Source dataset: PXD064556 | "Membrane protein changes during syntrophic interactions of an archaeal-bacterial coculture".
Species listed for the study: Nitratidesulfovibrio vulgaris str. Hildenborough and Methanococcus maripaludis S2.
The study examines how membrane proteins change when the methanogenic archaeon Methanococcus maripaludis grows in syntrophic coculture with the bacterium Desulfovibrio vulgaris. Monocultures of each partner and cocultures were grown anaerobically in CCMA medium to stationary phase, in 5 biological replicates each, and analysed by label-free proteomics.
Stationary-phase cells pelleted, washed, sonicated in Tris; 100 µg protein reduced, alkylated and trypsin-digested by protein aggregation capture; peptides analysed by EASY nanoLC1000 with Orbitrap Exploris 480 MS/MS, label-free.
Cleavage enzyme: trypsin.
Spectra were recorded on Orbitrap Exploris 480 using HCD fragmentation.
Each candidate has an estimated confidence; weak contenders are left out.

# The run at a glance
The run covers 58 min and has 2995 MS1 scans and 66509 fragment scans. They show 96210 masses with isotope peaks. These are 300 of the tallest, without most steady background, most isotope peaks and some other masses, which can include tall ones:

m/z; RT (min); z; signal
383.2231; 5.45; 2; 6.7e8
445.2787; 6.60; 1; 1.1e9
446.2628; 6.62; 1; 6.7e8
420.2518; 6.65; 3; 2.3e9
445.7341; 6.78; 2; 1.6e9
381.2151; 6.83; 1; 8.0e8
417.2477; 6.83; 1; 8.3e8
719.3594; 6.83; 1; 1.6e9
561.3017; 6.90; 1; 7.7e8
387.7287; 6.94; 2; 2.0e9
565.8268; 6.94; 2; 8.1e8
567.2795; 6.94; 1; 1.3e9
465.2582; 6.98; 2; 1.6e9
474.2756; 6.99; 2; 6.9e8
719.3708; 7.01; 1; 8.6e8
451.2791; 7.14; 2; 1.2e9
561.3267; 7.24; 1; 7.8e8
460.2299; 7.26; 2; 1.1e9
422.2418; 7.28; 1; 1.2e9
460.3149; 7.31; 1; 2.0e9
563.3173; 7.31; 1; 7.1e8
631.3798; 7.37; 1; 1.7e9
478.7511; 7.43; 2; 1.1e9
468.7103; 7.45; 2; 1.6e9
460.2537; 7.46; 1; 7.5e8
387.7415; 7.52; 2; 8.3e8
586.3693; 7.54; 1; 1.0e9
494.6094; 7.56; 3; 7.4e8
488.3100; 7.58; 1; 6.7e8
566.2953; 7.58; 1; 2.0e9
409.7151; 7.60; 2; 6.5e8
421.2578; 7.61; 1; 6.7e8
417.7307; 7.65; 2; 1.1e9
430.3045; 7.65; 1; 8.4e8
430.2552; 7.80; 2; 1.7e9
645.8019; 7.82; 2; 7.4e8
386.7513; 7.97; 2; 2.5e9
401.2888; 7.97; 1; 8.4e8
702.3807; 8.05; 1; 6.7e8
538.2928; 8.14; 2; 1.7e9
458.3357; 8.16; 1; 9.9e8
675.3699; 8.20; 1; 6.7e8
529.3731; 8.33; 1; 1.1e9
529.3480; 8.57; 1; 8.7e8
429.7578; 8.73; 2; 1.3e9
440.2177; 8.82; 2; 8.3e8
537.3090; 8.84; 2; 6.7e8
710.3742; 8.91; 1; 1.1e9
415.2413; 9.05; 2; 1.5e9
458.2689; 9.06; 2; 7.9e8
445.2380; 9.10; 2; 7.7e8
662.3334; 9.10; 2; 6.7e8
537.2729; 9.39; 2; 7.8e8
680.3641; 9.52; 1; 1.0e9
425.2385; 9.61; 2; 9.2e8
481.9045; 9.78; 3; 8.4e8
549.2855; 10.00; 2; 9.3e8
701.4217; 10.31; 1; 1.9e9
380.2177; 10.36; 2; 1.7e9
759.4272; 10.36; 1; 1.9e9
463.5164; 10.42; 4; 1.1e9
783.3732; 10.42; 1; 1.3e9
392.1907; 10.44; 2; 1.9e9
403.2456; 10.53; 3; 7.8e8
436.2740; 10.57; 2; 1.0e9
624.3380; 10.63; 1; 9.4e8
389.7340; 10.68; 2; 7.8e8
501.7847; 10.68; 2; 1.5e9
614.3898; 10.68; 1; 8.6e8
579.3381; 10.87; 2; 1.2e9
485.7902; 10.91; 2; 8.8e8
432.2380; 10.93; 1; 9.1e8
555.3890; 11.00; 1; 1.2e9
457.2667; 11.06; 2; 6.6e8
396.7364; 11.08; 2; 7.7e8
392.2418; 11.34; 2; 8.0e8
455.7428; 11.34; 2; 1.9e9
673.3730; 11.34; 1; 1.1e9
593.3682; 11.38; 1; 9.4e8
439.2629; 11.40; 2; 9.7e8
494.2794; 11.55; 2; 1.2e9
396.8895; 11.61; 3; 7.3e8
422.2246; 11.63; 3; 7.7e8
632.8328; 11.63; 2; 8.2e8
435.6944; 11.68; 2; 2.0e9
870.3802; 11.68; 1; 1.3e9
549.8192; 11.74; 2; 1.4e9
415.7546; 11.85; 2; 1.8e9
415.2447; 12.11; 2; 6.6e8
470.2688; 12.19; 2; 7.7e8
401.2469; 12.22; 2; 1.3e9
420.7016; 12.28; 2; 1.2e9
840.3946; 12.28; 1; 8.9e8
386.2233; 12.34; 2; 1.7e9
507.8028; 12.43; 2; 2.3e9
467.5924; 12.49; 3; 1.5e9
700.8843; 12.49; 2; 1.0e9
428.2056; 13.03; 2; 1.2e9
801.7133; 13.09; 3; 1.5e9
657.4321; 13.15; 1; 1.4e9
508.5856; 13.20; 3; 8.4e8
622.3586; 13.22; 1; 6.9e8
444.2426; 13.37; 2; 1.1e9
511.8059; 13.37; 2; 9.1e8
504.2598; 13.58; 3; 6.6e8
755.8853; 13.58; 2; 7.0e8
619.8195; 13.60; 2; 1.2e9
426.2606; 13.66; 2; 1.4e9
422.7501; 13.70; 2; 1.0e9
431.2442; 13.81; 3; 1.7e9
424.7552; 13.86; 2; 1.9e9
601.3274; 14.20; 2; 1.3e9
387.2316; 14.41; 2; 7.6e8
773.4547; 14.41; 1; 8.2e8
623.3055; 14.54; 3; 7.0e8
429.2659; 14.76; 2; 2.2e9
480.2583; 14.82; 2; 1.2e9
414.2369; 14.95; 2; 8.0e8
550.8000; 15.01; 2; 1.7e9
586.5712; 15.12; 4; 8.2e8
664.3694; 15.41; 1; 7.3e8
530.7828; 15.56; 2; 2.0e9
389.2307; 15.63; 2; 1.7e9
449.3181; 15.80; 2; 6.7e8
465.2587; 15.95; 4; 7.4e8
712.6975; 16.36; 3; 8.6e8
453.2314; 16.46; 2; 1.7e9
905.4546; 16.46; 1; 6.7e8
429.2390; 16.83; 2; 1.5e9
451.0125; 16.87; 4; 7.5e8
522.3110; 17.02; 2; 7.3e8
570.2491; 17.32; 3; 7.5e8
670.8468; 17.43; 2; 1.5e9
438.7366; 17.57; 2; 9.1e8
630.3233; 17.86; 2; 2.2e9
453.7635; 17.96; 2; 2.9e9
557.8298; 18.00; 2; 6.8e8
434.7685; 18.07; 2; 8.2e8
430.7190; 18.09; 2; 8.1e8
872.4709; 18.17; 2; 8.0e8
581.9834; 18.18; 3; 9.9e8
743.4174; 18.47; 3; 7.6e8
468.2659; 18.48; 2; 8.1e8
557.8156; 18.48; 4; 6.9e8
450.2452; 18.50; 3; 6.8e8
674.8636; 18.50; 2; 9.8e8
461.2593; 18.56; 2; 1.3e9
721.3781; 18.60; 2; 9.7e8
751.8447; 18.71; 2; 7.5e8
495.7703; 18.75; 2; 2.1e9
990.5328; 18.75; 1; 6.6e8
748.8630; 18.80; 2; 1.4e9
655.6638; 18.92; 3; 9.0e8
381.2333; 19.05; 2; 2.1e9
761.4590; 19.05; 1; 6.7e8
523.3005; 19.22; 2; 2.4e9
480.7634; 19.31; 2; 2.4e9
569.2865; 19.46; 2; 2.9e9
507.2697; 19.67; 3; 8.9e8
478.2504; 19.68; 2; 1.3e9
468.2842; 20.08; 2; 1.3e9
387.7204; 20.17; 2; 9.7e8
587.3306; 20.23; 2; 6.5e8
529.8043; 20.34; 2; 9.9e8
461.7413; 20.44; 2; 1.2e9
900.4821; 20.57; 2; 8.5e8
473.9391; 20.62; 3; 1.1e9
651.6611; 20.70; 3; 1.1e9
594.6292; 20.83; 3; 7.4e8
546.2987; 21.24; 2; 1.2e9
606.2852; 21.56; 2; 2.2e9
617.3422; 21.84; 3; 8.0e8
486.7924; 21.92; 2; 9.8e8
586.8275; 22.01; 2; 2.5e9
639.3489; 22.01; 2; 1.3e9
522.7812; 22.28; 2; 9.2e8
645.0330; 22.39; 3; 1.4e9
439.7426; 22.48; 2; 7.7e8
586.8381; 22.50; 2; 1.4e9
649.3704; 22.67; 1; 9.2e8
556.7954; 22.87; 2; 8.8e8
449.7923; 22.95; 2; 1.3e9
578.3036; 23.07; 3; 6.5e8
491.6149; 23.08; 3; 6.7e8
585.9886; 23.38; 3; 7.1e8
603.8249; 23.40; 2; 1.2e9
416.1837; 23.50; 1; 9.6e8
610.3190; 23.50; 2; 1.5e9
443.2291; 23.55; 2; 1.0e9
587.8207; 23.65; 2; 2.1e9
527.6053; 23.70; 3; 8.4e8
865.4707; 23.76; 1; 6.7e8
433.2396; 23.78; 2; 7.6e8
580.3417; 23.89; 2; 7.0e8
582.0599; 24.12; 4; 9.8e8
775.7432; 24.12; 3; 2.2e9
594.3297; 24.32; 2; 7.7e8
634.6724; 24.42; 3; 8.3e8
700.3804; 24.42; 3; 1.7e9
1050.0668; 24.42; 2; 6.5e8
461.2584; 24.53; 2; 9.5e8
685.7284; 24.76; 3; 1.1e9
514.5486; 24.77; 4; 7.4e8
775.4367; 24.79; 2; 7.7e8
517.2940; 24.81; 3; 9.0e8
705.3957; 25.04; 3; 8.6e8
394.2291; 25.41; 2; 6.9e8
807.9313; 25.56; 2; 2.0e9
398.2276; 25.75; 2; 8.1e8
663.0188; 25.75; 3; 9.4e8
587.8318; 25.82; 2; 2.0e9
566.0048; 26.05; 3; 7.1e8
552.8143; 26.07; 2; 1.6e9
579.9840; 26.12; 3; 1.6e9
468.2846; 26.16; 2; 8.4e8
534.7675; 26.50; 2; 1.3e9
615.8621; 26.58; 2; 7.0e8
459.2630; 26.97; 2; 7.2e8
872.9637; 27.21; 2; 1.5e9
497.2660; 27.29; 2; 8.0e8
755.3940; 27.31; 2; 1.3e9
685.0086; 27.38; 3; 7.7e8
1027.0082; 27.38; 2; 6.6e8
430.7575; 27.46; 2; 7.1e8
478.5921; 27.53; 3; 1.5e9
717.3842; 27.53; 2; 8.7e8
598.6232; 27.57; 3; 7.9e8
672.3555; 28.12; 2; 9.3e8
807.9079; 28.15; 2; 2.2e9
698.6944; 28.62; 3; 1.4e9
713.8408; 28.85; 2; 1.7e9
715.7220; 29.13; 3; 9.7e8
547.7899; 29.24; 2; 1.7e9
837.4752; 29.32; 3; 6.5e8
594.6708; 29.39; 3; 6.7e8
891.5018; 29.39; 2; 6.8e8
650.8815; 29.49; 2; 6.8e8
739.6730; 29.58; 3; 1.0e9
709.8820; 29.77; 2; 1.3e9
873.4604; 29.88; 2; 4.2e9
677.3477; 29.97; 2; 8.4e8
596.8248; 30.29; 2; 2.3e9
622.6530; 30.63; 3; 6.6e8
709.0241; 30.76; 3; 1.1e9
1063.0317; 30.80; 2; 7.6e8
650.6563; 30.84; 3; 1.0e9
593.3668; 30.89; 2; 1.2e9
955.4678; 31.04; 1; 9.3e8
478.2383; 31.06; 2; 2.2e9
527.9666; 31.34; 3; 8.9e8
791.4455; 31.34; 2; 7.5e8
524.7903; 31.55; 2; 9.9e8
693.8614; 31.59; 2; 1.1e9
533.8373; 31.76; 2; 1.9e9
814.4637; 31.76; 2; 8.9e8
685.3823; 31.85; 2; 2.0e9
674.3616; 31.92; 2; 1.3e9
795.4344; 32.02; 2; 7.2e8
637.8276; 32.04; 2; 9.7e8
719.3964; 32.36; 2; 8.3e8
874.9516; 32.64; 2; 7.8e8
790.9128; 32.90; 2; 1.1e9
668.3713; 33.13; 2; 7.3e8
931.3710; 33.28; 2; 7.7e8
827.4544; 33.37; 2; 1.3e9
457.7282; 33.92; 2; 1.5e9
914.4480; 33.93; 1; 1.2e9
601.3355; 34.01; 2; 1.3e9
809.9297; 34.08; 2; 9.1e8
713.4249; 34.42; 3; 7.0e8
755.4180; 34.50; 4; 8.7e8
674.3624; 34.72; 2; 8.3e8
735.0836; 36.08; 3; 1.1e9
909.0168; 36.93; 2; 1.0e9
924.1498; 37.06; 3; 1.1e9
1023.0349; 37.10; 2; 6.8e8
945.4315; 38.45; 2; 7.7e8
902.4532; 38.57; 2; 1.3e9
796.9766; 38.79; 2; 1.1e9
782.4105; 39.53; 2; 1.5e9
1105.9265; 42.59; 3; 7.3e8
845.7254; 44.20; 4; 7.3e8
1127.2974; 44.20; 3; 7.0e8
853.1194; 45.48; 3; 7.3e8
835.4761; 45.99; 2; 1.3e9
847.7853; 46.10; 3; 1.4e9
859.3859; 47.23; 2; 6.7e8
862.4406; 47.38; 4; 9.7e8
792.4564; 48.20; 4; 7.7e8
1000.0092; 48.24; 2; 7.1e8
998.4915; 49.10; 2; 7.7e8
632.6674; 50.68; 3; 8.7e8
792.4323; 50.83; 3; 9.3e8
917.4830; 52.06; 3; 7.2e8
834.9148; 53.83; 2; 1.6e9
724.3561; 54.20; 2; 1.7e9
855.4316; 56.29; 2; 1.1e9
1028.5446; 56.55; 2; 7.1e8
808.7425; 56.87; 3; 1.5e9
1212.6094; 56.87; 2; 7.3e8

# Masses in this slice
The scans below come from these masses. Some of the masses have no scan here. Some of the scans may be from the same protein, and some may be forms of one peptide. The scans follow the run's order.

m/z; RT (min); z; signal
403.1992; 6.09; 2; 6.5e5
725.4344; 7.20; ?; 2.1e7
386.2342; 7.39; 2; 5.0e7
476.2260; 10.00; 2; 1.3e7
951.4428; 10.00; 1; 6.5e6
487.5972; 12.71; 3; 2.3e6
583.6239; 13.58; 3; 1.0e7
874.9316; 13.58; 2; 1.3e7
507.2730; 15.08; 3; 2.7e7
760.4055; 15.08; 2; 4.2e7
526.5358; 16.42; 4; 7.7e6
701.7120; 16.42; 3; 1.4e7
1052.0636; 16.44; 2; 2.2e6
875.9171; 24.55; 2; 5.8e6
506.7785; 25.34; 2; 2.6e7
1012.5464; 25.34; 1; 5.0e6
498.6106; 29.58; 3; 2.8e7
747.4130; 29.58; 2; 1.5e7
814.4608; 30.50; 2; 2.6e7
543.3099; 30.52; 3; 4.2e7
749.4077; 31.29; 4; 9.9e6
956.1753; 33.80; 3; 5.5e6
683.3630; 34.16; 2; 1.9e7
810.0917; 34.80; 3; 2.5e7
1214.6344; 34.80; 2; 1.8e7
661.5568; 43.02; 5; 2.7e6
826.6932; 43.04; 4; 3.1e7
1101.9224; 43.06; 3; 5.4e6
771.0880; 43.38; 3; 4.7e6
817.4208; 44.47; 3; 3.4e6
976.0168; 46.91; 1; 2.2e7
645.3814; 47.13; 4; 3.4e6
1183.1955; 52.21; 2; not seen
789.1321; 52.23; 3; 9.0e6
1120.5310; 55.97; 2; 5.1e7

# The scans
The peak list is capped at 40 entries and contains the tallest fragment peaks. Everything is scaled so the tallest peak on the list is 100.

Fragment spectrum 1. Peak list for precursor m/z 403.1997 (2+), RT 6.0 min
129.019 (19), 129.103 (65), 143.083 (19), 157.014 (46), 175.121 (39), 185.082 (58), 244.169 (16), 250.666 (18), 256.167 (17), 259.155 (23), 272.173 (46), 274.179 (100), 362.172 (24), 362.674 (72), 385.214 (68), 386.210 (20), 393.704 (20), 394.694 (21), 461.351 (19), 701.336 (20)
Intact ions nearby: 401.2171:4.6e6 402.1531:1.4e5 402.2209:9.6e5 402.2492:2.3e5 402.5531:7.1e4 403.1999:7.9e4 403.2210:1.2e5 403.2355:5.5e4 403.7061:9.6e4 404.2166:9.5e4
Identified fragments: 175.121 y1, 385.214 b4
Best hit: DIGVMDR
Certainty: 0.30
Competing matches: something else [0.70]
Protein: a variant or close relative of Energy conserving hydrogenase B large subunit (ehbN, Q6LY40, Methanococcus maripaludis), if the peptide is right

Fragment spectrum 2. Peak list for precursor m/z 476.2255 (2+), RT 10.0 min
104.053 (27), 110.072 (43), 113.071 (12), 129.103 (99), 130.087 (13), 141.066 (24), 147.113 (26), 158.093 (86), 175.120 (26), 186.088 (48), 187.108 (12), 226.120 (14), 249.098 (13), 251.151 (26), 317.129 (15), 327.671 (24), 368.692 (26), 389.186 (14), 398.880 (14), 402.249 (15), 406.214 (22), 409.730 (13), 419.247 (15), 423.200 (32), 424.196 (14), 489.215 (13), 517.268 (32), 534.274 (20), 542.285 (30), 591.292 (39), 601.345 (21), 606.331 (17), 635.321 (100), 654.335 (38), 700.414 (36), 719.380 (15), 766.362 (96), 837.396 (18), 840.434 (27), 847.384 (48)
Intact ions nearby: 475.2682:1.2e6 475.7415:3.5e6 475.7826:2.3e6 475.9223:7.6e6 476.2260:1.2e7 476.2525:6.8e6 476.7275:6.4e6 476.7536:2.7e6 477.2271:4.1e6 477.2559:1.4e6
Identified fragments: 147.113 y1, 406.214 y3, 534.274 y4, 635.321 y5, 766.362 y6, 837.396 y7, 186.088 b2, 317.129 b3, 129.103 y1-18, 130.087 y1-17, 389.186 y3-17, 158.093 a2, 489.215 MTQQ internal, 104.053 imm(M)
Best hit: NAMTQQMK
Certainty: 0.99
Protein: Band 7 protein:Stomatin (MMP1036, Q6LYF5, Methanococcus maripaludis)

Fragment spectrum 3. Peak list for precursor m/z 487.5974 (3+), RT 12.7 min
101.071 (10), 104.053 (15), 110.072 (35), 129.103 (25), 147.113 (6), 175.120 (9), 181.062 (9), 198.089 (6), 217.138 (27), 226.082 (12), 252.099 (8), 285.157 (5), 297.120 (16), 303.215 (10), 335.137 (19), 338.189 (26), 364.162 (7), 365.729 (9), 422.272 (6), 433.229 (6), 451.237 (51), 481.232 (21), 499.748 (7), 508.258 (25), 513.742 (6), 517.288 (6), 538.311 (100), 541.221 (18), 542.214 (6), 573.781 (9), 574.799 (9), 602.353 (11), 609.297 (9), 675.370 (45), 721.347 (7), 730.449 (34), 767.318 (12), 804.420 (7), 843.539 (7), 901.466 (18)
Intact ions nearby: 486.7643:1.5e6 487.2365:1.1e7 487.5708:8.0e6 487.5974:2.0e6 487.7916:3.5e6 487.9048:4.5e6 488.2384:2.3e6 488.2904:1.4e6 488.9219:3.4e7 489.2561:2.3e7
Identified fragments: 175.120 y1, 303.215 y2, 721.347 y6, 517.288 y9^2, 574.799 y10^2, 101.071 a1
Best hit: QALDALKDTSDKR
Certainty: 0.90
Protein: Energy conserving hydrogenase B large subunit (ehbN, Q6LY40, Methanococcus maripaludis)

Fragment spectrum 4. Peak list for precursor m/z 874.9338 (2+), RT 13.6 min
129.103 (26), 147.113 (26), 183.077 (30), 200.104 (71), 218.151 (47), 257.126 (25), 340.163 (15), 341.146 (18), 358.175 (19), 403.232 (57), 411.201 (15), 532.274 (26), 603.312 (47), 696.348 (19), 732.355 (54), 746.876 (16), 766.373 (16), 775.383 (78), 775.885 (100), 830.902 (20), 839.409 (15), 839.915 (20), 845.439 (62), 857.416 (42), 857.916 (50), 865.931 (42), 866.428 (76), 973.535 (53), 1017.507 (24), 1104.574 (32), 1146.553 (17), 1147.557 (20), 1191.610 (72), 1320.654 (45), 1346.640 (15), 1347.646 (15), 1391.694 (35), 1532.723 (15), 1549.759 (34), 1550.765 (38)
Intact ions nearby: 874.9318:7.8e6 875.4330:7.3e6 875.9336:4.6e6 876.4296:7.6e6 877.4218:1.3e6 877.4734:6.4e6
Identified fragments: 147.113 y1, 218.151 y2, 403.232 y4, 532.274 y5, 603.312 y6, 732.355 y7, 845.439 y8, 973.535 y9, 1104.574 y10, 1191.610 y11, 1320.654 y12, 1391.694 y13, 696.348 y13^2, 746.876 y14^2, 1549.759 y15, 775.383 y15^2, 839.409 y16^2, 200.104 b2, 257.126 b3, 358.175 b4, 1017.507 b10, 1146.553 b11, 1346.640 b13, 129.103 y1-18, 1532.723 y15-17, 766.373 y15-18^2, 830.902 y16-17^2, 183.077 b2-17, 340.163 b4-18, 341.146 b4-17, 411.201 b5-18, 865.931 precursor-18^2, 775.885 y15^2+i, 839.915 y16^2+i, 866.428 precursor-18^2+i, 1147.557 b11+i, 1347.646 b13+i, 1550.765 y15+i
Best hit: AQGTAESMKIEAEGQAK
Certainty: 0.99
Protein: Band 7 protein:Stomatin (MMP1036, Q6LYF5, Methanococcus maripaludis)

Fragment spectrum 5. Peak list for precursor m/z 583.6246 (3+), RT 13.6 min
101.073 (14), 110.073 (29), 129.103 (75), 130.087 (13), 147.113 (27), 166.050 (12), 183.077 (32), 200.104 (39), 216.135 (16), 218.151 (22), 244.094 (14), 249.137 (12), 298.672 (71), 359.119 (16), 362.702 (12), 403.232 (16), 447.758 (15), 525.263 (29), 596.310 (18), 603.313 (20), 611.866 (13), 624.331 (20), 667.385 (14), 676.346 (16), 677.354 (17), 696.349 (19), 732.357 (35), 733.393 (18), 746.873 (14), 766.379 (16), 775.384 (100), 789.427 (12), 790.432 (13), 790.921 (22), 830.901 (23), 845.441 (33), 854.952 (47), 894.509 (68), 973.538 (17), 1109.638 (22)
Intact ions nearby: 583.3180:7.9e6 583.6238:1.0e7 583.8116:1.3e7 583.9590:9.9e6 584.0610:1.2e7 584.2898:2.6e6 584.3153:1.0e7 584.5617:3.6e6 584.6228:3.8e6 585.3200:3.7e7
The same neutral mass as scan 4, at another charge and at about the same time. The peaks in common include scan 4's y4, y6, y7, y8, y9, y13^2, y14^2 and y15^2.
Identified fragments: 147.113 y1, 218.151 y2, 403.232 y4, 603.313 y6, 732.357 y7, 845.441 y8, 973.538 y9, 596.310 y11^2, 696.349 y13^2, 746.873 y14^2, 775.384 y15^2, 200.104 b2, 129.103 y1-18, 130.087 y1-17, 766.379 y15-18^2, 830.901 y16-17^2, 183.077 b2-17, 101.073 imm(Q)
Best hit: AQGTAESMKIEAEGQAK
Certainty: 0.99
Protein: Band 7 protein:Stomatin (MMP1036, Q6LYF5, Methanococcus maripaludis)
Probable co-eluting peptide: HKGMAVGADDQISKPEVTHLAK/4 at m/z 583.81, with 525.263 b5, 624.331 b6, 894.509 y8, 1109.638 y10

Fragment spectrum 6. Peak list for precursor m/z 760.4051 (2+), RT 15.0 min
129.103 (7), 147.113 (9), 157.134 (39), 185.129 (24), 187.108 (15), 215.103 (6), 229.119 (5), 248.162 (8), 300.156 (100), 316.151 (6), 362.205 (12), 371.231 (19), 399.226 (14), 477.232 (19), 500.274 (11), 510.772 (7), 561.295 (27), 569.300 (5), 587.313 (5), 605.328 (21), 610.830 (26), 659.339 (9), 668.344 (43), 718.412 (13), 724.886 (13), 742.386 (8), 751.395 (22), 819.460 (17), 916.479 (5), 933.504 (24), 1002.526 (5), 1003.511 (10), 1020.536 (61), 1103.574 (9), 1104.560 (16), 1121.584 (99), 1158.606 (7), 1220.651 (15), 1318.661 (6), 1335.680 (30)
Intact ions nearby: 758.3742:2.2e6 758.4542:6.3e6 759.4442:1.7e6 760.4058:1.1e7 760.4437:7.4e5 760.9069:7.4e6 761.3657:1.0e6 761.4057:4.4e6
Identified fragments: 147.113 y1, 248.162 y2, 362.205 y3, 477.232 y4, 605.328 y5, 718.412 y6, 819.460 y7, 933.504 y8, 1020.536 y9, 510.772 y9^2, 1121.584 y10, 561.295 y10^2, 1220.651 y11, 610.830 y11^2, 1335.680 y12, 668.344 y12^2, 724.886 y13^2, 185.129 b2, 300.156 b3, 399.226 b4, 500.274 b5, 1158.606 b11, 129.103 y1-18, 916.479 y8-17, 1002.526 y9-18, 1003.511 y9-17, 1103.574 y10-18, 1104.560 y10-17, 1318.661 y12-17, 659.339 y12-18^2, 569.300 b6-18, 157.134 a2, 371.231 a4, 751.395 precursor-18^2, 187.108 DV-28 internal, 215.103 DV internal, 229.119 LD internal, 316.151 DVT internal
Best hit: ALDVTSNTLKDNTK
Certainty: 0.99
Protein: Band 7 protein:Stomatin (MMP1036, Q6LYF5, Methanococcus maripaludis)

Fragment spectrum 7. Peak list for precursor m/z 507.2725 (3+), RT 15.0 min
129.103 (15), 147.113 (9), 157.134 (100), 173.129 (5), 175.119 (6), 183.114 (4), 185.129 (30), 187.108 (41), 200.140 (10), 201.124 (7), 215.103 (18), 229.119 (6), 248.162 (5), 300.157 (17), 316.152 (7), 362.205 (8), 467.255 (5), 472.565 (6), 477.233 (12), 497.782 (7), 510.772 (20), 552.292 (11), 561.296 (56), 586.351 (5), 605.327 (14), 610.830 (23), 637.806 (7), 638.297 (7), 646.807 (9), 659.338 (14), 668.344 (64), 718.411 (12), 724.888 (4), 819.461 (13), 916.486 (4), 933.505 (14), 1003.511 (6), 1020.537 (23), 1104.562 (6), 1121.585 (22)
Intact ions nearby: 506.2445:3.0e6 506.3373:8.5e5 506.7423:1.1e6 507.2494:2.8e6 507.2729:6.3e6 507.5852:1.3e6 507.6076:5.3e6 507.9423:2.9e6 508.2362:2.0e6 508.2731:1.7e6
Same neutral mass as scan 6, in a different charge state and at about the same time. Shared peaks include that scan's y8, y9, y9^2, y10, y10^2, y11^2, y12^2 and y13^2.
Identified fragments: 147.113 y1, 248.162 y2, 362.205 y3, 477.233 y4, 605.327 y5, 718.411 y6, 819.461 y7, 933.505 y8, 467.255 y8^2, 1020.537 y9, 510.772 y9^2, 1121.585 y10, 561.296 y10^2, 610.830 y11^2, 668.344 y12^2, 724.888 y13^2, 185.129 b2, 300.157 b3, 129.103 y1-18, 916.486 y8-17, 1003.511 y9-17, 1104.562 y10-17, 552.292 y10-18^2, 659.338 y12-18^2, 157.134 a2, 173.129 VT-28 internal, 183.114 VT-18 internal, 187.108 DV-28 internal, 201.124 VT internal, 215.103 DV internal, 229.119 LD internal, 316.152 DVT internal
Best hit: ALDVTSNTLKDNTK
Certainty: 0.99
Protein: Band 7 protein:Stomatin (MMP1036, Q6LYF5, Methanococcus maripaludis)

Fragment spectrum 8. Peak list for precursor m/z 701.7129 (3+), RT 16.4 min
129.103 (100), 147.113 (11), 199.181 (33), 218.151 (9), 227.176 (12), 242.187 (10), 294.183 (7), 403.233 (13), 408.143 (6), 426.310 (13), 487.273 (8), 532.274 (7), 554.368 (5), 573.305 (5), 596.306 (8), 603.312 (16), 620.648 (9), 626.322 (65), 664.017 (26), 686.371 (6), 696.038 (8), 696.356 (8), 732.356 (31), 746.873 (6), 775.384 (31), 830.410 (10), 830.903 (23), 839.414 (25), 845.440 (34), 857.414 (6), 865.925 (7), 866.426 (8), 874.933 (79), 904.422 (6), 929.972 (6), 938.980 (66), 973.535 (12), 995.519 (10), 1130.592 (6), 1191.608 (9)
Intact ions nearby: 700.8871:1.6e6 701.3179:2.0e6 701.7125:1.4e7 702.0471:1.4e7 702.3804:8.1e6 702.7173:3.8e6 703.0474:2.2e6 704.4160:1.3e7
Relative to scan 4, the neutral mass is about 354.26 Da heavier. Shared peaks include that scan's y6, y7, y8, y9, y11, y14^2, y15^2 and y16^2. Shifted by that mass: that scan's b2 to 554.368 (b5 here).
Identified fragments: 147.113 y1, 218.151 y2, 403.233 y4, 532.274 y5, 603.312 y6, 732.356 y7, 845.440 y8, 973.535 y9, 487.273 y9^2, 1191.608 y11, 596.306 y11^2, 746.873 y14^2, 775.384 y15^2, 839.414 y16^2, 874.933 y17^2, 938.980 y18^2, 626.322 y18^3, 995.519 y19^2, 664.017 y19^3, 227.176 b2, 426.310 b4, 554.368 b5, 1130.592 b11, 129.103 y1-18, 830.410 y16-18^2, 830.903 y16-17^2, 865.925 y17-18^2, 866.426 y17-17^2, 929.972 y18-18^2, 199.181 a2, 696.038 precursor-17^3, 242.187 LK internal
Best hit: ILKAQGTAESMKIEAEGQAK
Certainty: 0.99
Protein: Band 7 protein:Stomatin (MMP1036, Q6LYF5, Methanococcus maripaludis)

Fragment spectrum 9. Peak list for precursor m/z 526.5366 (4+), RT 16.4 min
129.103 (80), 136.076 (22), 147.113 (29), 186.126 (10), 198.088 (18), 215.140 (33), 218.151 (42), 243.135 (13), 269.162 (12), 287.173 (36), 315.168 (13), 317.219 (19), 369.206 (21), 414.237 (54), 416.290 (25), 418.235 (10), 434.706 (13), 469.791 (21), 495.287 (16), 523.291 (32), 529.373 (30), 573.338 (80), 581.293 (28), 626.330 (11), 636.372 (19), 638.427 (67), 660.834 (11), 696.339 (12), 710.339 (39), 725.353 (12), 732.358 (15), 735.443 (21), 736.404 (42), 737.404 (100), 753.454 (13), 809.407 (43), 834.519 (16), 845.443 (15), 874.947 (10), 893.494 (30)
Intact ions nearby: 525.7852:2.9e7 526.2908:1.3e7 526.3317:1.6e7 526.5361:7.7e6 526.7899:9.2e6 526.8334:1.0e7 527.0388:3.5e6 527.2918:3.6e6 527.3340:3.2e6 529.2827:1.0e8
Same neutral mass as scan 8, at another charge and at about the same time. Shared peaks include that scan's y1, y2, y7, y8, y17^2 and y18^3.
Identified fragments: 147.113 y1, 218.151 y2, 732.358 y7, 845.443 y8, 660.834 y12^2, 696.339 y13^2, 874.947 y17^2, 626.330 y18^3, 129.103 y1-18
Best hit: ILKAQGTAESMKIEAEGQAK
Certainty: 0.90
Protein: Band 7 protein:Stomatin (MMP1036, Q6LYF5, Methanococcus maripaludis)

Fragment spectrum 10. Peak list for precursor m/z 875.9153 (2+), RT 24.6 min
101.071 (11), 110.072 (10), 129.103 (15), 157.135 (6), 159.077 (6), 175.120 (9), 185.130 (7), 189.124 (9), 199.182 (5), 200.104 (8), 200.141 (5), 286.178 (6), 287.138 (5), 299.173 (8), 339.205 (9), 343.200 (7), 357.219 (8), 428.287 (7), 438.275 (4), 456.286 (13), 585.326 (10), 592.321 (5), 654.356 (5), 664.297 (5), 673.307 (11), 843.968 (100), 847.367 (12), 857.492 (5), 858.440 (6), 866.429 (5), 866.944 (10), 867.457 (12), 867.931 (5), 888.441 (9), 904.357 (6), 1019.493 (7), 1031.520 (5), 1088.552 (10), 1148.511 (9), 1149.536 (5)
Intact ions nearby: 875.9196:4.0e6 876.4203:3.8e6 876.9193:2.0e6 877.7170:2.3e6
Identified fragments: 200.104 b2, 1019.493 b10, 1148.511 b11, 129.103 y1-18, 200.141 y2-18, 101.071 imm(Q)
Best hit: AQGSAESM[Oxidation]KIEAEGQAK
Certainty: 0.30
Competing matches: something else [0.70]
Protein: a variant or close relative of Band 7 protein:Stomatin (MMP1036, Q6LYF5, Methanococcus maripaludis), if the peptide is right

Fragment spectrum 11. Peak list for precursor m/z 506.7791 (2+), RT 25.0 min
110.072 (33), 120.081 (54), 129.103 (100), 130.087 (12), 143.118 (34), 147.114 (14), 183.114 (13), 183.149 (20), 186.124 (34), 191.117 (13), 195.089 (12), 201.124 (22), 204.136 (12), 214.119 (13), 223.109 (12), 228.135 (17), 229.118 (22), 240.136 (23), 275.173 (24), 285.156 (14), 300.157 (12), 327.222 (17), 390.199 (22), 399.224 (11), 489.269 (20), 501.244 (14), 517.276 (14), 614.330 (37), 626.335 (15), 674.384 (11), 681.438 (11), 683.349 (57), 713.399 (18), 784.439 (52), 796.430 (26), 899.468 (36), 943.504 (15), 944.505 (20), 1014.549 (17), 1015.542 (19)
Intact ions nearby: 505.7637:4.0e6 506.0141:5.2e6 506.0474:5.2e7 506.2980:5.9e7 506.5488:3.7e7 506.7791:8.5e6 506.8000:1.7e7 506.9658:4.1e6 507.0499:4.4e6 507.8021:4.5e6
Identified fragments: 501.244 y3, 614.330 y4, 713.399 y5, 784.439 y6, 899.468 y7, 229.118 b2, 300.157 b3, 399.224 b4, 201.124 a2
Best hit: IDAVIYYR
Certainty: 0.99
Protein: Band 7 protein:Stomatin (MMP1036, Q6LYF5, Methanococcus maripaludis)

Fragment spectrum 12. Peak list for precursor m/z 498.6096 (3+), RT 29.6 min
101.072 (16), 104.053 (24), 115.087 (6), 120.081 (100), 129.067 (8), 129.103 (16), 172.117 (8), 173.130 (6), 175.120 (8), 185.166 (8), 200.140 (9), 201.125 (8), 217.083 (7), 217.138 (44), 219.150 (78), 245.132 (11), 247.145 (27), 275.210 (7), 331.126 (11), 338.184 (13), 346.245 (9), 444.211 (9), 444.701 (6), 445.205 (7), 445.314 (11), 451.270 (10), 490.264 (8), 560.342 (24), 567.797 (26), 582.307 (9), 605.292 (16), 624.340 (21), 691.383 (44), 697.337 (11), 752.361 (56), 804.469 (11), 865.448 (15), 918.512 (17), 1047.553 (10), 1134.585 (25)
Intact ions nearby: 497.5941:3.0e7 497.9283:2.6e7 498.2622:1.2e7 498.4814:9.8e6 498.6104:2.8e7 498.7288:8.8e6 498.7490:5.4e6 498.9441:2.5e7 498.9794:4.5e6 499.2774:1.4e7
Identified fragments: 275.210 y2, 346.245 y3, 445.314 y4, 560.342 y5, 691.383 y6, 804.469 y7, 918.512 y8, 1047.553 y9, 1134.585 y10, 567.797 y10^2, 624.340 y11^2, 247.145 b2, 129.103 y1-18, 219.150 a2, 173.130 IS-28 internal, 200.140 AK internal, 201.125 IS internal, 217.083 SE internal, 217.138 IM-28 internal, 245.132 IM internal, 331.126 SEN internal, 444.211 ISEN internal, 104.053 imm(M), 120.081 imm(F)
Best hit: FVISENIMDVAKK
Certainty: 0.50
Competing matches: FVISENLMDVAKK [0.50]
Leucine and isoleucine cannot be told apart here.
Protein: Band 7 protein:Stomatin (MMP1036, Q6LYF5, Methanococcus maripaludis)

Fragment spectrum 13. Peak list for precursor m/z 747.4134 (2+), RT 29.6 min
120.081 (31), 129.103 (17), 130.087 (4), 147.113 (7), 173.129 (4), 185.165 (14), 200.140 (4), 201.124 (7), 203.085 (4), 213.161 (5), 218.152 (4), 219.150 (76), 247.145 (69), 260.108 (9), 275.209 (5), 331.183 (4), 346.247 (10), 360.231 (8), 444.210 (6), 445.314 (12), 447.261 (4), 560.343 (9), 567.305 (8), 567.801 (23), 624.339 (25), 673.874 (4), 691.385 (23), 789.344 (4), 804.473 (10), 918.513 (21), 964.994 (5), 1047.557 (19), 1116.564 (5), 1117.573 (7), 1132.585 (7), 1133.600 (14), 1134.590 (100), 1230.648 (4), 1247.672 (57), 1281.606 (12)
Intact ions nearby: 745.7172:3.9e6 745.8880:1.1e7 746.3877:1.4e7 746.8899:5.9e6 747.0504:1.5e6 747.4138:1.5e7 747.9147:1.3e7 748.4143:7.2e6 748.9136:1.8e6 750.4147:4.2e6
Identified fragments: 147.113 y1, 275.209 y2, 346.247 y3, 445.314 y4, 560.343 y5, 691.385 y6, 804.473 y7, 918.513 y8, 1047.557 y9, 1134.590 y10, 567.801 y10^2, 1247.672 y11, 624.339 y11^2, 673.874 y12^2, 247.145 b2, 360.231 b3, 447.261 b4, 129.103 y1-18, 130.087 y1-17, 1230.648 y11-17, 219.150 a2, 173.129 IS-28 internal, 185.165 VI-28 internal, 200.140 AK internal, 201.124 IS internal, 213.161 VI internal, 444.210 ISEN internal, 120.081 imm(F)
Best hit: FVISENIMDVAKK
Certainty: 0.50
Competing matches: FVISENLMDVAKK [0.50]
Leucine and isoleucine cannot be told apart here.
Protein: Band 7 protein:Stomatin (MMP1036, Q6LYF5, Methanococcus maripaludis)

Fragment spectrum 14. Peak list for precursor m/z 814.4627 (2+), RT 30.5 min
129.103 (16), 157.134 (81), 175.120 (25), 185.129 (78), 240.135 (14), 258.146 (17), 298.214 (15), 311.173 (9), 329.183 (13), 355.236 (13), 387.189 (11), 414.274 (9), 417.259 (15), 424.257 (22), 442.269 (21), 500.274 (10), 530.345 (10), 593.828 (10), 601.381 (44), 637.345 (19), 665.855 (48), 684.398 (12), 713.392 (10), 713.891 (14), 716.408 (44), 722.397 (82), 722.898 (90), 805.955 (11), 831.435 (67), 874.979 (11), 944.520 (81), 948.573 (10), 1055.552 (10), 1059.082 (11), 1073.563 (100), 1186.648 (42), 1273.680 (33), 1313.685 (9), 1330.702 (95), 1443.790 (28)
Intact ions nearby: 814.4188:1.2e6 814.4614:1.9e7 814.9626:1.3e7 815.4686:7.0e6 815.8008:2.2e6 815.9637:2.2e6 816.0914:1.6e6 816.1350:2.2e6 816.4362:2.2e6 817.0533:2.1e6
Identified fragments: 175.120 y1, 417.259 y3, 530.345 y4, 601.381 y5, 716.408 y6, 831.435 y7, 944.520 y8, 1073.563 y9, 1186.648 y10, 593.828 y10^2, 1273.680 y11, 637.345 y11^2, 1330.702 y12, 665.855 y12^2, 1443.790 y13, 722.397 y13^2, 185.129 b2, 298.214 b3, 355.236 b4, 442.269 b5, 684.398 b7, 1055.552 y9-18, 1313.685 y12-17, 713.392 y13-18^2, 424.257 b5-18, 157.134 a2, 414.274 a5, 240.135 IGS-18 internal, 258.146 IGS internal, 387.189 GSLE internal, 713.891 y13-18^2+i, 722.898 y13^2+i
Best hit: AIIGSLELDDALNKR
Certainty: 0.99
Protein: Band 7 protein:Stomatin (MMP1036, Q6LYF5, Methanococcus maripaludis)

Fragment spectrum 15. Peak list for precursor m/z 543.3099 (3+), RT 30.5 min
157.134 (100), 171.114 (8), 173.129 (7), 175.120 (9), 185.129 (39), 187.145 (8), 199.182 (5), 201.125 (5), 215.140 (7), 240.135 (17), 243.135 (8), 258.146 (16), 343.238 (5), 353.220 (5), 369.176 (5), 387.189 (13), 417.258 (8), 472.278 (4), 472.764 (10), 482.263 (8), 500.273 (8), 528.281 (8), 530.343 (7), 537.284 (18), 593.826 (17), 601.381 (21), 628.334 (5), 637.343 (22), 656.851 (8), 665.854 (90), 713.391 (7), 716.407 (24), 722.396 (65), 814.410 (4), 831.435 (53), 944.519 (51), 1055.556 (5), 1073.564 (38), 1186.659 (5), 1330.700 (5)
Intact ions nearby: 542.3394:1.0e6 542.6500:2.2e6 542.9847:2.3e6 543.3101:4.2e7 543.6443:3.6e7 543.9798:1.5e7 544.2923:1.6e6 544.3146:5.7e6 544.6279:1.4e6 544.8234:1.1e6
Same neutral mass as scan 14, in a different charge state and at about the same time. The peaks in common include that scan's y7, y8, y9, y10^2, y11^2, y12, y12^2 and y13^2.
Identified fragments: 175.120 y1, 417.258 y3, 530.343 y4, 601.381 y5, 716.407 y6, 831.435 y7, 944.519 y8, 472.764 y8^2, 1073.564 y9, 537.284 y9^2, 593.826 y10^2, 637.343 y11^2, 1330.700 y12, 665.854 y12^2, 722.396 y13^2, 185.129 b2, 814.410 y7-17, 1055.556 y9-18, 528.281 y9-18^2, 628.334 y11-18^2, 656.851 y12-18^2, 713.391 y13-18^2, 157.134 a2, 171.114 IG internal, 173.129 SL-28 internal, 201.125 SL internal, 215.140 LE-28 internal, 240.135 IGS-18 internal, 243.135 LE internal, 258.146 IGS internal, 387.189 GSLE internal
Best hit: AIIGSLELDDALNKR
Certainty: 0.99
Protein: Band 7 protein:Stomatin (MMP1036, Q6LYF5, Methanococcus maripaludis)

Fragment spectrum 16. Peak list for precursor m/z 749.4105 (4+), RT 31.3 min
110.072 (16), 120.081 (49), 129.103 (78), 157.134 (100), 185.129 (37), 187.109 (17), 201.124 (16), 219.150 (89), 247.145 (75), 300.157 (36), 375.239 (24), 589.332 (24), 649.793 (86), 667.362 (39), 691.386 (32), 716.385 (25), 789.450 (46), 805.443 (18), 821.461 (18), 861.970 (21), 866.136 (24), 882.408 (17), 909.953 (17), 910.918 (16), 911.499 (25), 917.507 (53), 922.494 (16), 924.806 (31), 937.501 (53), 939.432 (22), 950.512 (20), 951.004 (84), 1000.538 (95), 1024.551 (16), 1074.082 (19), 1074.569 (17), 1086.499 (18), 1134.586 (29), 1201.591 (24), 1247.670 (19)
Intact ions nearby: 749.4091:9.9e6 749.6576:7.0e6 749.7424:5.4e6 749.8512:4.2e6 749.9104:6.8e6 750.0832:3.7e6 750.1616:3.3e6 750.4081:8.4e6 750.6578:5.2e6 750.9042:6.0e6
Identified fragments: 691.386 y6, 1134.586 y10, 1247.670 y11, 861.970 y15^2, 866.136 y23^3, 937.501 y25^3, 185.129 b2, 300.157 b3, 129.103 y1-18, 922.494 b17-17^2, 157.134 a2, 375.239 KFV internal, 120.081 imm(F)
Best hit: ALDVTSNTLKDNTKFVISENIMDVAKK
Certainty: 0.45
Competing matches: ALDVTSNTLKDNTKFVISENLMDVAKK [0.45]
Leucine and isoleucine cannot be told apart here.
Protein: Band 7 protein:Stomatin (MMP1036, Q6LYF5, Methanococcus maripaludis)

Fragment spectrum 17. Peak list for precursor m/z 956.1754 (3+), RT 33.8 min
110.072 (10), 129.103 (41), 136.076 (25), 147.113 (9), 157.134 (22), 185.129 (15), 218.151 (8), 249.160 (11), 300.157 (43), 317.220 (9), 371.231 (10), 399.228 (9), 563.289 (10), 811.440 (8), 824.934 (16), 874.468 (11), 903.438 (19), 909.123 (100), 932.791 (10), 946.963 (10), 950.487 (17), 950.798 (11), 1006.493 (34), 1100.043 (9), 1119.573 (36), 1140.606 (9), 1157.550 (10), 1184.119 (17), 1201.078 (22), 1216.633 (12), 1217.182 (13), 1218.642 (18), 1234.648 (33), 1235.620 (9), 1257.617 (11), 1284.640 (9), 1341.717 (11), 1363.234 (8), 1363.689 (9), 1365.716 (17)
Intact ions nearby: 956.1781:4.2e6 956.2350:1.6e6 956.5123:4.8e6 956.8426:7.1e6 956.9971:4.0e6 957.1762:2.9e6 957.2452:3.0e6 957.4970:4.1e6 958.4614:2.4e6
Identified fragments: 147.113 y1, 218.151 y2, 317.220 y3, 563.289 y5, 1006.493 y9, 1119.573 y10, 1218.642 y11, 1365.716 y12, 1140.606 y20^2, 1184.119 y21^2, 1234.648 y22^2, 185.129 b2, 300.157 b3, 399.228 b4, 824.934 b15^2, 874.468 b16^2, 129.103 y1-18, 157.134 a2, 371.231 a4
Best hit: ALDVTSNTLKDNTKFVISENIMDVAK
Certainty: 0.50
Competing matches: ALDVTSNTLKDNTKFVISENLMDVAK [0.50]
Leucine and isoleucine cannot be told apart here.
Protein: Band 7 protein:Stomatin (MMP1036, Q6LYF5, Methanococcus maripaludis)

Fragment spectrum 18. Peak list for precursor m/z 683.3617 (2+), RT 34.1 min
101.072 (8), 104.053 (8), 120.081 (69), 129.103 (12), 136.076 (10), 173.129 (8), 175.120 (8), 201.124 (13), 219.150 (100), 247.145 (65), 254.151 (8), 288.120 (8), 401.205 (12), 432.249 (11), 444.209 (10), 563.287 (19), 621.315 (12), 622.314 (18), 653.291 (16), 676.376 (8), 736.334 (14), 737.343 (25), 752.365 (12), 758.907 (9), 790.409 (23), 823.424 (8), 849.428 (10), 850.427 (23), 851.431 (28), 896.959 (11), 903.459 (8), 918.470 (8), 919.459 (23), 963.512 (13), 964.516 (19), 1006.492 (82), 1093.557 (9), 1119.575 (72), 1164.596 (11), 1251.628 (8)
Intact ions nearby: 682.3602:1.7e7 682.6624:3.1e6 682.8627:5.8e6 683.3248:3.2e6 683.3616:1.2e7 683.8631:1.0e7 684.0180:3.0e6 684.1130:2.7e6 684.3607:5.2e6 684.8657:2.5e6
Identified fragments: 432.249 y4, 563.287 y5, 676.376 y6, 790.409 y7, 919.459 y8, 1006.492 y9, 1119.575 y10, 247.145 b2, 129.103 y1-18, 201.124 y2-17, 219.150 a2, 444.209 ISEN internal, 104.053 imm(M), 120.081 imm(F)
Best hit: FVISENIMDVAK
Certainty: 0.50
Competing matches: FVISENLMDVAK [0.50]
Leucine and isoleucine cannot be told apart here.
Protein: Band 7 protein:Stomatin (MMP1036, Q6LYF5, Methanococcus maripaludis)

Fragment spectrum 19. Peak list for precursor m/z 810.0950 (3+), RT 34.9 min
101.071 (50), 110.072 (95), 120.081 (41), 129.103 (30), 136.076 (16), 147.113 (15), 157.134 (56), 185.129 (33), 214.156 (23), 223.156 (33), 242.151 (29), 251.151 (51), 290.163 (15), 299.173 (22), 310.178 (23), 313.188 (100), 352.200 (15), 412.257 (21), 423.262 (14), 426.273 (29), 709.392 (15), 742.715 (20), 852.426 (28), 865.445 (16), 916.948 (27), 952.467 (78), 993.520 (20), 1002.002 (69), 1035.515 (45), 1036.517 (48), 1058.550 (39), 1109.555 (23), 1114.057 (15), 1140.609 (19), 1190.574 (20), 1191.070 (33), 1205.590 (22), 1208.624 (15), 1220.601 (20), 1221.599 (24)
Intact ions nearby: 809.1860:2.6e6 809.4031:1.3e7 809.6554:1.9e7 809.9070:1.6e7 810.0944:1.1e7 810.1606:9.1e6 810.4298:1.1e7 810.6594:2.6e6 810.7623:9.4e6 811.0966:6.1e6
Identified fragments: 147.113 y1, 310.178 y2, 423.262 y3, 865.445 y7, 1140.609 y9, 852.426 y14^2, 916.948 y15^2, 952.467 y16^2, 1002.002 y17^2, 1058.550 y18^2, 185.129 b2, 313.188 b3, 426.273 b4, 129.103 y1-18, 1114.057 y19-17^2, 157.134 a2, 214.156 IQ-28 internal, 242.151 IQ internal, 412.257 QIVA internal, 101.071 imm(Q), 120.081 imm(F), 136.076 imm(Y)
Best hit: AIQIVAESAQNYFKNEAQLYK
Certainty: 0.99
Protein: Band 7 protein:Stomatin (MMP1036, Q6LYF5, Methanococcus maripaludis)

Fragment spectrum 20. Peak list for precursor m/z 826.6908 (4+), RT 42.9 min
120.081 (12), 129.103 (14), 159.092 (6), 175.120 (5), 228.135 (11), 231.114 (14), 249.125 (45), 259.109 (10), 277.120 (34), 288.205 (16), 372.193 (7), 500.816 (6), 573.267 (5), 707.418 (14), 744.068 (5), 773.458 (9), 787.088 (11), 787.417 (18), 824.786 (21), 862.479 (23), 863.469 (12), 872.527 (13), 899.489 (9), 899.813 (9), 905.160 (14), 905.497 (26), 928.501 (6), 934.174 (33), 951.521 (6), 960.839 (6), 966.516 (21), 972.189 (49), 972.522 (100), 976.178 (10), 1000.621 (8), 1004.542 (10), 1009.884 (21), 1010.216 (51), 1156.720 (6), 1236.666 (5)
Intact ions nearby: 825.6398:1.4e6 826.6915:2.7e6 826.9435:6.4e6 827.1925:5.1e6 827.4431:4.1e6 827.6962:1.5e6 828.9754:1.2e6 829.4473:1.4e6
Identified fragments: 175.120 y1, 288.205 y2, 773.458 y6, 872.527 y7, 1000.621 y8, 500.816 y8^2, 1156.720 y10, 707.418 y12^2, 744.068 y19^3, 787.088 y20^3, 1236.666 y21^2, 824.786 y21^3, 862.479 y22^3, 905.160 y23^3, 934.174 y24^3, 972.189 y25^3, 1009.884 y26^3, 277.120 b2, 259.109 b2-18, 372.193 b3-18, 573.267 b5-18, 249.125 a2, 228.135 IN internal, 120.081 imm(F), 159.092 imm(W), 787.417 y20^3+i, 905.497 y23^3+i, 972.522 y25^3+i, 1010.216 y26^3+i
Best hit: EFINSQLLETLDRDTDAWGVKVEKVELR
Certainty: 0.99
Protein: Band 7 protein:Stomatin (MMP1036, Q6LYF5, Methanococcus maripaludis)

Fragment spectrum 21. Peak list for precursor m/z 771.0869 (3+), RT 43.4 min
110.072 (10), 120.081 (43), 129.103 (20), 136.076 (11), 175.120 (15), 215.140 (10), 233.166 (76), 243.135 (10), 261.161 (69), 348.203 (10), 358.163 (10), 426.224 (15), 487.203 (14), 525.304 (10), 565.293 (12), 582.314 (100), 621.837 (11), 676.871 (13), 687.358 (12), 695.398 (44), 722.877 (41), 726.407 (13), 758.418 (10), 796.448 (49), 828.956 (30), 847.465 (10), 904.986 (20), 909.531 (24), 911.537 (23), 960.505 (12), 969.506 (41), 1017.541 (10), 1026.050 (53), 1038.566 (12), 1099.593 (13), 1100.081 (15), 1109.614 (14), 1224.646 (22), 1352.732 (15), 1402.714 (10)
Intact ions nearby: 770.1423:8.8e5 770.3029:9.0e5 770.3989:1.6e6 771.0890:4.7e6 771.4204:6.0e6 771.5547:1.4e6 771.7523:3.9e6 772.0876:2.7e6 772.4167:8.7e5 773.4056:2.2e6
Identified fragments: 175.120 y1, 426.224 y3, 582.314 y5, 695.398 y6, 348.203 y6^2, 796.448 y7, 909.531 y8, 1038.566 y9, 1109.614 y10, 1224.646 y11, 1352.732 y12, 676.871 y12^2, 726.407 y13^2, 847.465 y15^2, 904.986 y16^2, 969.506 y17^2, 1026.050 y18^2, 1099.593 y19^2, 261.161 b2, 1402.714 b12, 565.293 y5-17, 960.505 y17-18^2, 1017.541 y18-17^2, 233.166 a2, 215.140 LT internal, 243.135 IE internal, 358.163 IED internal, 487.203 IEDE internal, 110.072 imm(H), 120.081 imm(F)
Best hit: LFIEDEIVKDAELTIGVNHR
Certainty: 0.99
Protein: Energy conserving hydrogenase B large subunit (ehbN, Q6LY40, Methanococcus maripaludis)

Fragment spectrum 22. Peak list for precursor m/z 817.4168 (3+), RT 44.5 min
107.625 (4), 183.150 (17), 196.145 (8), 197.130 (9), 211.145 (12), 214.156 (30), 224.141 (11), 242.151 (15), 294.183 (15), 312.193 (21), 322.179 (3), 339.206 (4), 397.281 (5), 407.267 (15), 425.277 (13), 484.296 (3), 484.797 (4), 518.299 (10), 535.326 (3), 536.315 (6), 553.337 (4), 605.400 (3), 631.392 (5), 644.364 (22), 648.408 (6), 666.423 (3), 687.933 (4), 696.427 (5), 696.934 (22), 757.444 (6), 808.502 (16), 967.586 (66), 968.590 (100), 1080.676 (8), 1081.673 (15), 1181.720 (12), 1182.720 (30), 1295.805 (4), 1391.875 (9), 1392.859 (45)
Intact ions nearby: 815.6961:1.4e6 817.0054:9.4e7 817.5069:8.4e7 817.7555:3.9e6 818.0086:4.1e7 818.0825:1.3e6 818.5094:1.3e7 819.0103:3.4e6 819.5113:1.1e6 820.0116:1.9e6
Identified fragments: -
Best hit: EFINSQLLETLDRDTDAWGVK
Certainty: 0.60
Competing matches: something else [0.40]
Protein: Band 7 protein:Stomatin (MMP1036, Q6LYF5, Methanococcus maripaludis), if the peptide is right
Probable co-eluting peptide: QLPITLPILPIASEK/2 at m/z 817.01, with 242.151 b2, 553.337 b5, 644.364 y6, 666.423 b6, 757.444 y7, 967.586 y9, 1181.720 y11

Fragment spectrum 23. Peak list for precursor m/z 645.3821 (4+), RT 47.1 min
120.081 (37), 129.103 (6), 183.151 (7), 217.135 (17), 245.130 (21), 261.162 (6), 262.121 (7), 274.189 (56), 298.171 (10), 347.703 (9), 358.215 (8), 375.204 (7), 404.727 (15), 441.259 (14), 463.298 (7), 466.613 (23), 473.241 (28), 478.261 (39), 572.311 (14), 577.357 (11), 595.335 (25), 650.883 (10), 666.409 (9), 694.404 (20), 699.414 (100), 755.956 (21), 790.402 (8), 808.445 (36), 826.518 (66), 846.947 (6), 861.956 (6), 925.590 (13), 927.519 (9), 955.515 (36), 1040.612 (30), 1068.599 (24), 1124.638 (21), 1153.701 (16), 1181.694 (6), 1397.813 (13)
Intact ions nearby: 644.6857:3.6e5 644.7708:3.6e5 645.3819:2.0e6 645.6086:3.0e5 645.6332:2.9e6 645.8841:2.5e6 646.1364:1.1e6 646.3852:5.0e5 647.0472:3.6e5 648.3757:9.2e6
Identified fragments: 274.189 y2, 826.518 y7, 925.590 y8, 463.298 y8^2, 1040.612 y9, 1153.701 y10, 577.357 y10^2, 650.883 y11^2, 1397.813 y12, 699.414 y12^2, 466.613 y12^3, 755.956 y13^2, 441.259 b4, 595.335 b6, 298.171 b6^2, 694.404 b7, 347.703 b7^2, 808.445 b8, 404.727 b8^2, 955.515 b9, 478.261 b9^2, 1068.599 b10, 1181.694 b11, 666.409 a7, 927.519 a9, 217.135 PF-28 internal, 245.130 PF internal, 261.162 FI internal, 262.121 NF internal, 358.215 IPF internal, 375.204 NFI internal, 473.241 PFID internal, 572.311 PFIDV internal, 120.081 imm(F)
Best hit: GRLNPGVNFIIPFIDVPIKVDVR
Certainty: 0.99
Protein: Band 7 protein:Stomatin (MMP1036, Q6LYF5, Methanococcus maripaludis)

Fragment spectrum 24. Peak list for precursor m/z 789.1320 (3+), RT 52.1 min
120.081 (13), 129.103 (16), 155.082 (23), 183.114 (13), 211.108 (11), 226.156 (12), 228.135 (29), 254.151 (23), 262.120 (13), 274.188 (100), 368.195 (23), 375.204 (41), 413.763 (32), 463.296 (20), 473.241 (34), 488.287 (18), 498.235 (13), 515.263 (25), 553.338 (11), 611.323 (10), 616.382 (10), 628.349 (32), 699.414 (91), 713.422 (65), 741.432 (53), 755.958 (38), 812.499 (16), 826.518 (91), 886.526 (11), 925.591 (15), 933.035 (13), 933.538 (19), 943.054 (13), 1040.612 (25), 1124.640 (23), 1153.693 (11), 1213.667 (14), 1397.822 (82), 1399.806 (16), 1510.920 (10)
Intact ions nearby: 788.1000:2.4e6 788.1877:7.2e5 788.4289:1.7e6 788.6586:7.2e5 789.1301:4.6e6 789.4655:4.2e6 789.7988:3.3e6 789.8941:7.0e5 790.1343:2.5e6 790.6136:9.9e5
Compared with scan 23, this peptide measures about 213.13 Da lighter. The peaks in common include scan 23's y7, y8, y8^2, y9, y10, y12, y12^2 and y13^2. Moved by the same mass: scan 23's b4 to 228.135 (b2 here).
Identified fragments: 274.188 y2, 488.287 y4, 616.382 y5, 826.518 y7, 413.763 y7^2, 925.591 y8, 463.296 y8^2, 1040.612 y9, 1153.693 y10, 1397.822 y12, 699.414 y12^2, 1510.920 y13, 755.958 y13^2, 812.499 y14^2, 943.054 y16^2, 713.422 y19^3, 228.135 b2, 211.108 b2-17, 155.082 PG internal, 254.151 PGV internal, 262.120 NF internal, 368.195 NPGV internal, 375.204 NFI internal, 473.241 PFID internal, 515.263 PGVNF internal, 553.338 PIKVD internal, 628.349 PGVNFI internal, 120.081 imm(F)
Best hit: LNPGVNFIIPFIDVPIKVDVR
Certainty: 0.99
Protein: Band 7 protein:Stomatin (MMP1036, Q6LYF5, Methanococcus maripaludis)

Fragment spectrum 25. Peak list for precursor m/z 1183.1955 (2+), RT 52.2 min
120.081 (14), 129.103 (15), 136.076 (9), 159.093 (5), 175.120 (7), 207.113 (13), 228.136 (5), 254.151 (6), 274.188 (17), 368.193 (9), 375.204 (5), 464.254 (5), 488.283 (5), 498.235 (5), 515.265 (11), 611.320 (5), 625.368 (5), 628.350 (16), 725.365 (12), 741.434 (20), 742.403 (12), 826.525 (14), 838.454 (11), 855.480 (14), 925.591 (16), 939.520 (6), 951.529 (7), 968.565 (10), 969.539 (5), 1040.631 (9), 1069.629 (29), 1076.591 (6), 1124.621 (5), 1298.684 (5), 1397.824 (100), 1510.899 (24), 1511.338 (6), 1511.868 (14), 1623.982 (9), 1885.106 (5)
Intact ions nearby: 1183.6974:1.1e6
Same neutral mass as scan 24, at another charge and at about the same time. Recurring here: scan 24's b2, y2, y4, y7, y8, y9, y12 and y13.
Identified fragments: 175.120 y1, 274.188 y2, 488.283 y4, 826.525 y7, 925.591 y8, 1040.631 y9, 1397.824 y12, 1510.899 y13, 1623.982 y14, 1885.106 y16, 1069.629 y19^2, 228.136 b2, 742.403 b7, 855.480 b8, 968.565 b9, 464.254 b5-17, 725.365 b7-17, 838.454 b8-17, 951.529 b9-17, 254.151 PGV internal, 368.193 NPGV internal, 375.204 NFI internal, 515.265 PGVNF internal, 628.350 PGVNFI internal, 120.081 imm(F)
Best hit: LNPGVNFIIPFIDVPIKVDVR
Certainty: 0.98
Protein: Band 7 protein:Stomatin (MMP1036, Q6LYF5, Methanococcus maripaludis)

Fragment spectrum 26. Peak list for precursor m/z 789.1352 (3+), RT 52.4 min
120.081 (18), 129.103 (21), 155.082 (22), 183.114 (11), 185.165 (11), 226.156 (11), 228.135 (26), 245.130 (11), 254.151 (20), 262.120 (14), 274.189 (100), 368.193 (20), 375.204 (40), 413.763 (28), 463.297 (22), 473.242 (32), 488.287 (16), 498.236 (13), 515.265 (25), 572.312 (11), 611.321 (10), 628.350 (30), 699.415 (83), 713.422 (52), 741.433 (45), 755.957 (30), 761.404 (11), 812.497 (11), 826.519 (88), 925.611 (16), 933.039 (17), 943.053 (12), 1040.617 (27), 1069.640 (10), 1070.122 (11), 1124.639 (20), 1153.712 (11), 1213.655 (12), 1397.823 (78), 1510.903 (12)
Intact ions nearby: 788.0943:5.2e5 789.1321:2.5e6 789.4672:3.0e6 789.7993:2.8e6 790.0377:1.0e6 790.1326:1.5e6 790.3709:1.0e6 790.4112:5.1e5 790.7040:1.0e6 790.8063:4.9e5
Same neutral mass as scan 25, in a different charge state and at about the same time. Recurring here: that scan's b2, y2, y4, y7, y9, y12, y13 and y19^2.
Identified fragments: 274.189 y2, 488.287 y4, 826.519 y7, 413.763 y7^2, 463.297 y8^2, 1040.617 y9, 1153.712 y10, 1397.823 y12, 699.415 y12^2, 1510.903 y13, 755.957 y13^2, 812.497 y14^2, 943.053 y16^2, 1069.640 y19^2, 713.422 y19^3, 228.135 b2, 155.082 PG internal, 245.130 PF internal, 254.151 PGV internal, 262.120 NF internal, 368.193 NPGV internal, 375.204 NFI internal, 473.242 PFID internal, 515.265 PGVNF internal, 572.312 PFIDV internal, 628.350 PGVNFI internal, 120.081 imm(F)
Best hit: LNPGVNFIIPFIDVPIKVDVR
Certainty: 0.99
Protein: Band 7 protein:Stomatin (MMP1036, Q6LYF5, Methanococcus maripaludis)

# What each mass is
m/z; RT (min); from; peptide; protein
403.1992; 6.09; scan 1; DIGVMDR (only a guess); a variant or close relative of ehbN, if the peptide is right
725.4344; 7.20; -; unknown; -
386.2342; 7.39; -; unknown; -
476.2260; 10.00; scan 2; NAMTQQMK; Band 7 protein:Stomatin (Q6LYF5)
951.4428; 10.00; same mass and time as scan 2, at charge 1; NAMTQQMK; Band 7 protein:Stomatin (Q6LYF5)
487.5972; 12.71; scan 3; QALDALKDTSDKR; ehbN
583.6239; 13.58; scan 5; AQGTAESMKIEAEGQAK; Band 7 protein:Stomatin (Q6LYF5)
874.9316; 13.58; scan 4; AQGTAESMKIEAEGQAK; Band 7 protein:Stomatin (Q6LYF5)
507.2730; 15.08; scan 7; ALDVTSNTLKDNTK; Band 7 protein:Stomatin (Q6LYF5)
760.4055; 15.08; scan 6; ALDVTSNTLKDNTK; Band 7 protein:Stomatin (Q6LYF5)
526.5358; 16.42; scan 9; ILKAQGTAESMKIEAEGQAK; Band 7 protein:Stomatin (Q6LYF5)
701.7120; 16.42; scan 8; ILKAQGTAESMKIEAEGQAK; Band 7 protein:Stomatin (Q6LYF5)
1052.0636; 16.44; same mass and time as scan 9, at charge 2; ILKAQGTAESMKIEAEGQAK; Band 7 protein:Stomatin (Q6LYF5)
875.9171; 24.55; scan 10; AQGSAESM[Oxidation]KIEAEGQAK (only a guess); a variant or close relative of Band 7 protein:Stomatin (Q6LYF5), if the peptide is right
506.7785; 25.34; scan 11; IDAVIYYR; Band 7 protein:Stomatin (Q6LYF5)
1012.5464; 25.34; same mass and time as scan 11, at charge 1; IDAVIYYR; Band 7 protein:Stomatin (Q6LYF5)
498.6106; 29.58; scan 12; FVISENIMDVAKK (I or L uncertain); Band 7 protein:Stomatin (Q6LYF5)
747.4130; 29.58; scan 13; FVISENIMDVAKK (I or L uncertain); Band 7 protein:Stomatin (Q6LYF5)
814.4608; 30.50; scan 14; AIIGSLELDDALNKR; Band 7 protein:Stomatin (Q6LYF5)
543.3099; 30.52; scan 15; AIIGSLELDDALNKR; Band 7 protein:Stomatin (Q6LYF5)
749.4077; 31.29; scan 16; ALDVTSNTLKDNTKFVISENIMDVAKK (I or L uncertain); Band 7 protein:Stomatin (Q6LYF5)
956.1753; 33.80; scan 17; ALDVTSNTLKDNTKFVISENIMDVAK (I or L uncertain); Band 7 protein:Stomatin (Q6LYF5)
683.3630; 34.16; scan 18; FVISENIMDVAK (I or L uncertain); Band 7 protein:Stomatin (Q6LYF5)
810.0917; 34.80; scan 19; AIQIVAESAQNYFKNEAQLYK; Band 7 protein:Stomatin (Q6LYF5)
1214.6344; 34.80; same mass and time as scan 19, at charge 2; AIQIVAESAQNYFKNEAQLYK; Band 7 protein:Stomatin (Q6LYF5)
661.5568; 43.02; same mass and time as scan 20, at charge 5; EFINSQLLETLDRDTDAWGVKVEKVELR; Band 7 protein:Stomatin (Q6LYF5)
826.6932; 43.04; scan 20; EFINSQLLETLDRDTDAWGVKVEKVELR; Band 7 protein:Stomatin (Q6LYF5)
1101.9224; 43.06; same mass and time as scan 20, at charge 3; EFINSQLLETLDRDTDAWGVKVEKVELR; Band 7 protein:Stomatin (Q6LYF5)
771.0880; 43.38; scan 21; LFIEDEIVKDAELTIGVNHR; ehbN
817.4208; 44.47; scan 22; EFINSQLLETLDRDTDAWGVK (uncertain); Band 7 protein:Stomatin (Q6LYF5), if the peptide is right
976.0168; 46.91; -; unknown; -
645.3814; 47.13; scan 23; GRLNPGVNFIIPFIDVPIKVDVR; Band 7 protein:Stomatin (Q6LYF5)
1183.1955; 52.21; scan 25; LNPGVNFIIPFIDVPIKVDVR; Band 7 protein:Stomatin (Q6LYF5)
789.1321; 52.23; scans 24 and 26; LNPGVNFIIPFIDVPIKVDVR; Band 7 protein:Stomatin (Q6LYF5)
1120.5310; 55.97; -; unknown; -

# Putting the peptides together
- Scans 2, 4, 5, 6, 7, 8, 9, 11, 12, 13, 14, 15, 16, 17, 18, 19, 20, 23, 24, 25 and 26: 14 peptides of Band 7 protein:Stomatin (MMP1036, Q6LYF5, Methanococcus maripaludis). These scans cover residues 40-62, 83-90, 118-160, 170-177 and 197-264 of its 268 residues. Scans 10 and 22 may belong here too.
- Scans 3 and 21: 2 peptides of Energy conserving hydrogenase B large subunit (ehbN, Q6LY40, Methanococcus maripaludis). These scans cover residues 23-42 and 272-284 of its 375 residues. Scan 1 may belong here too.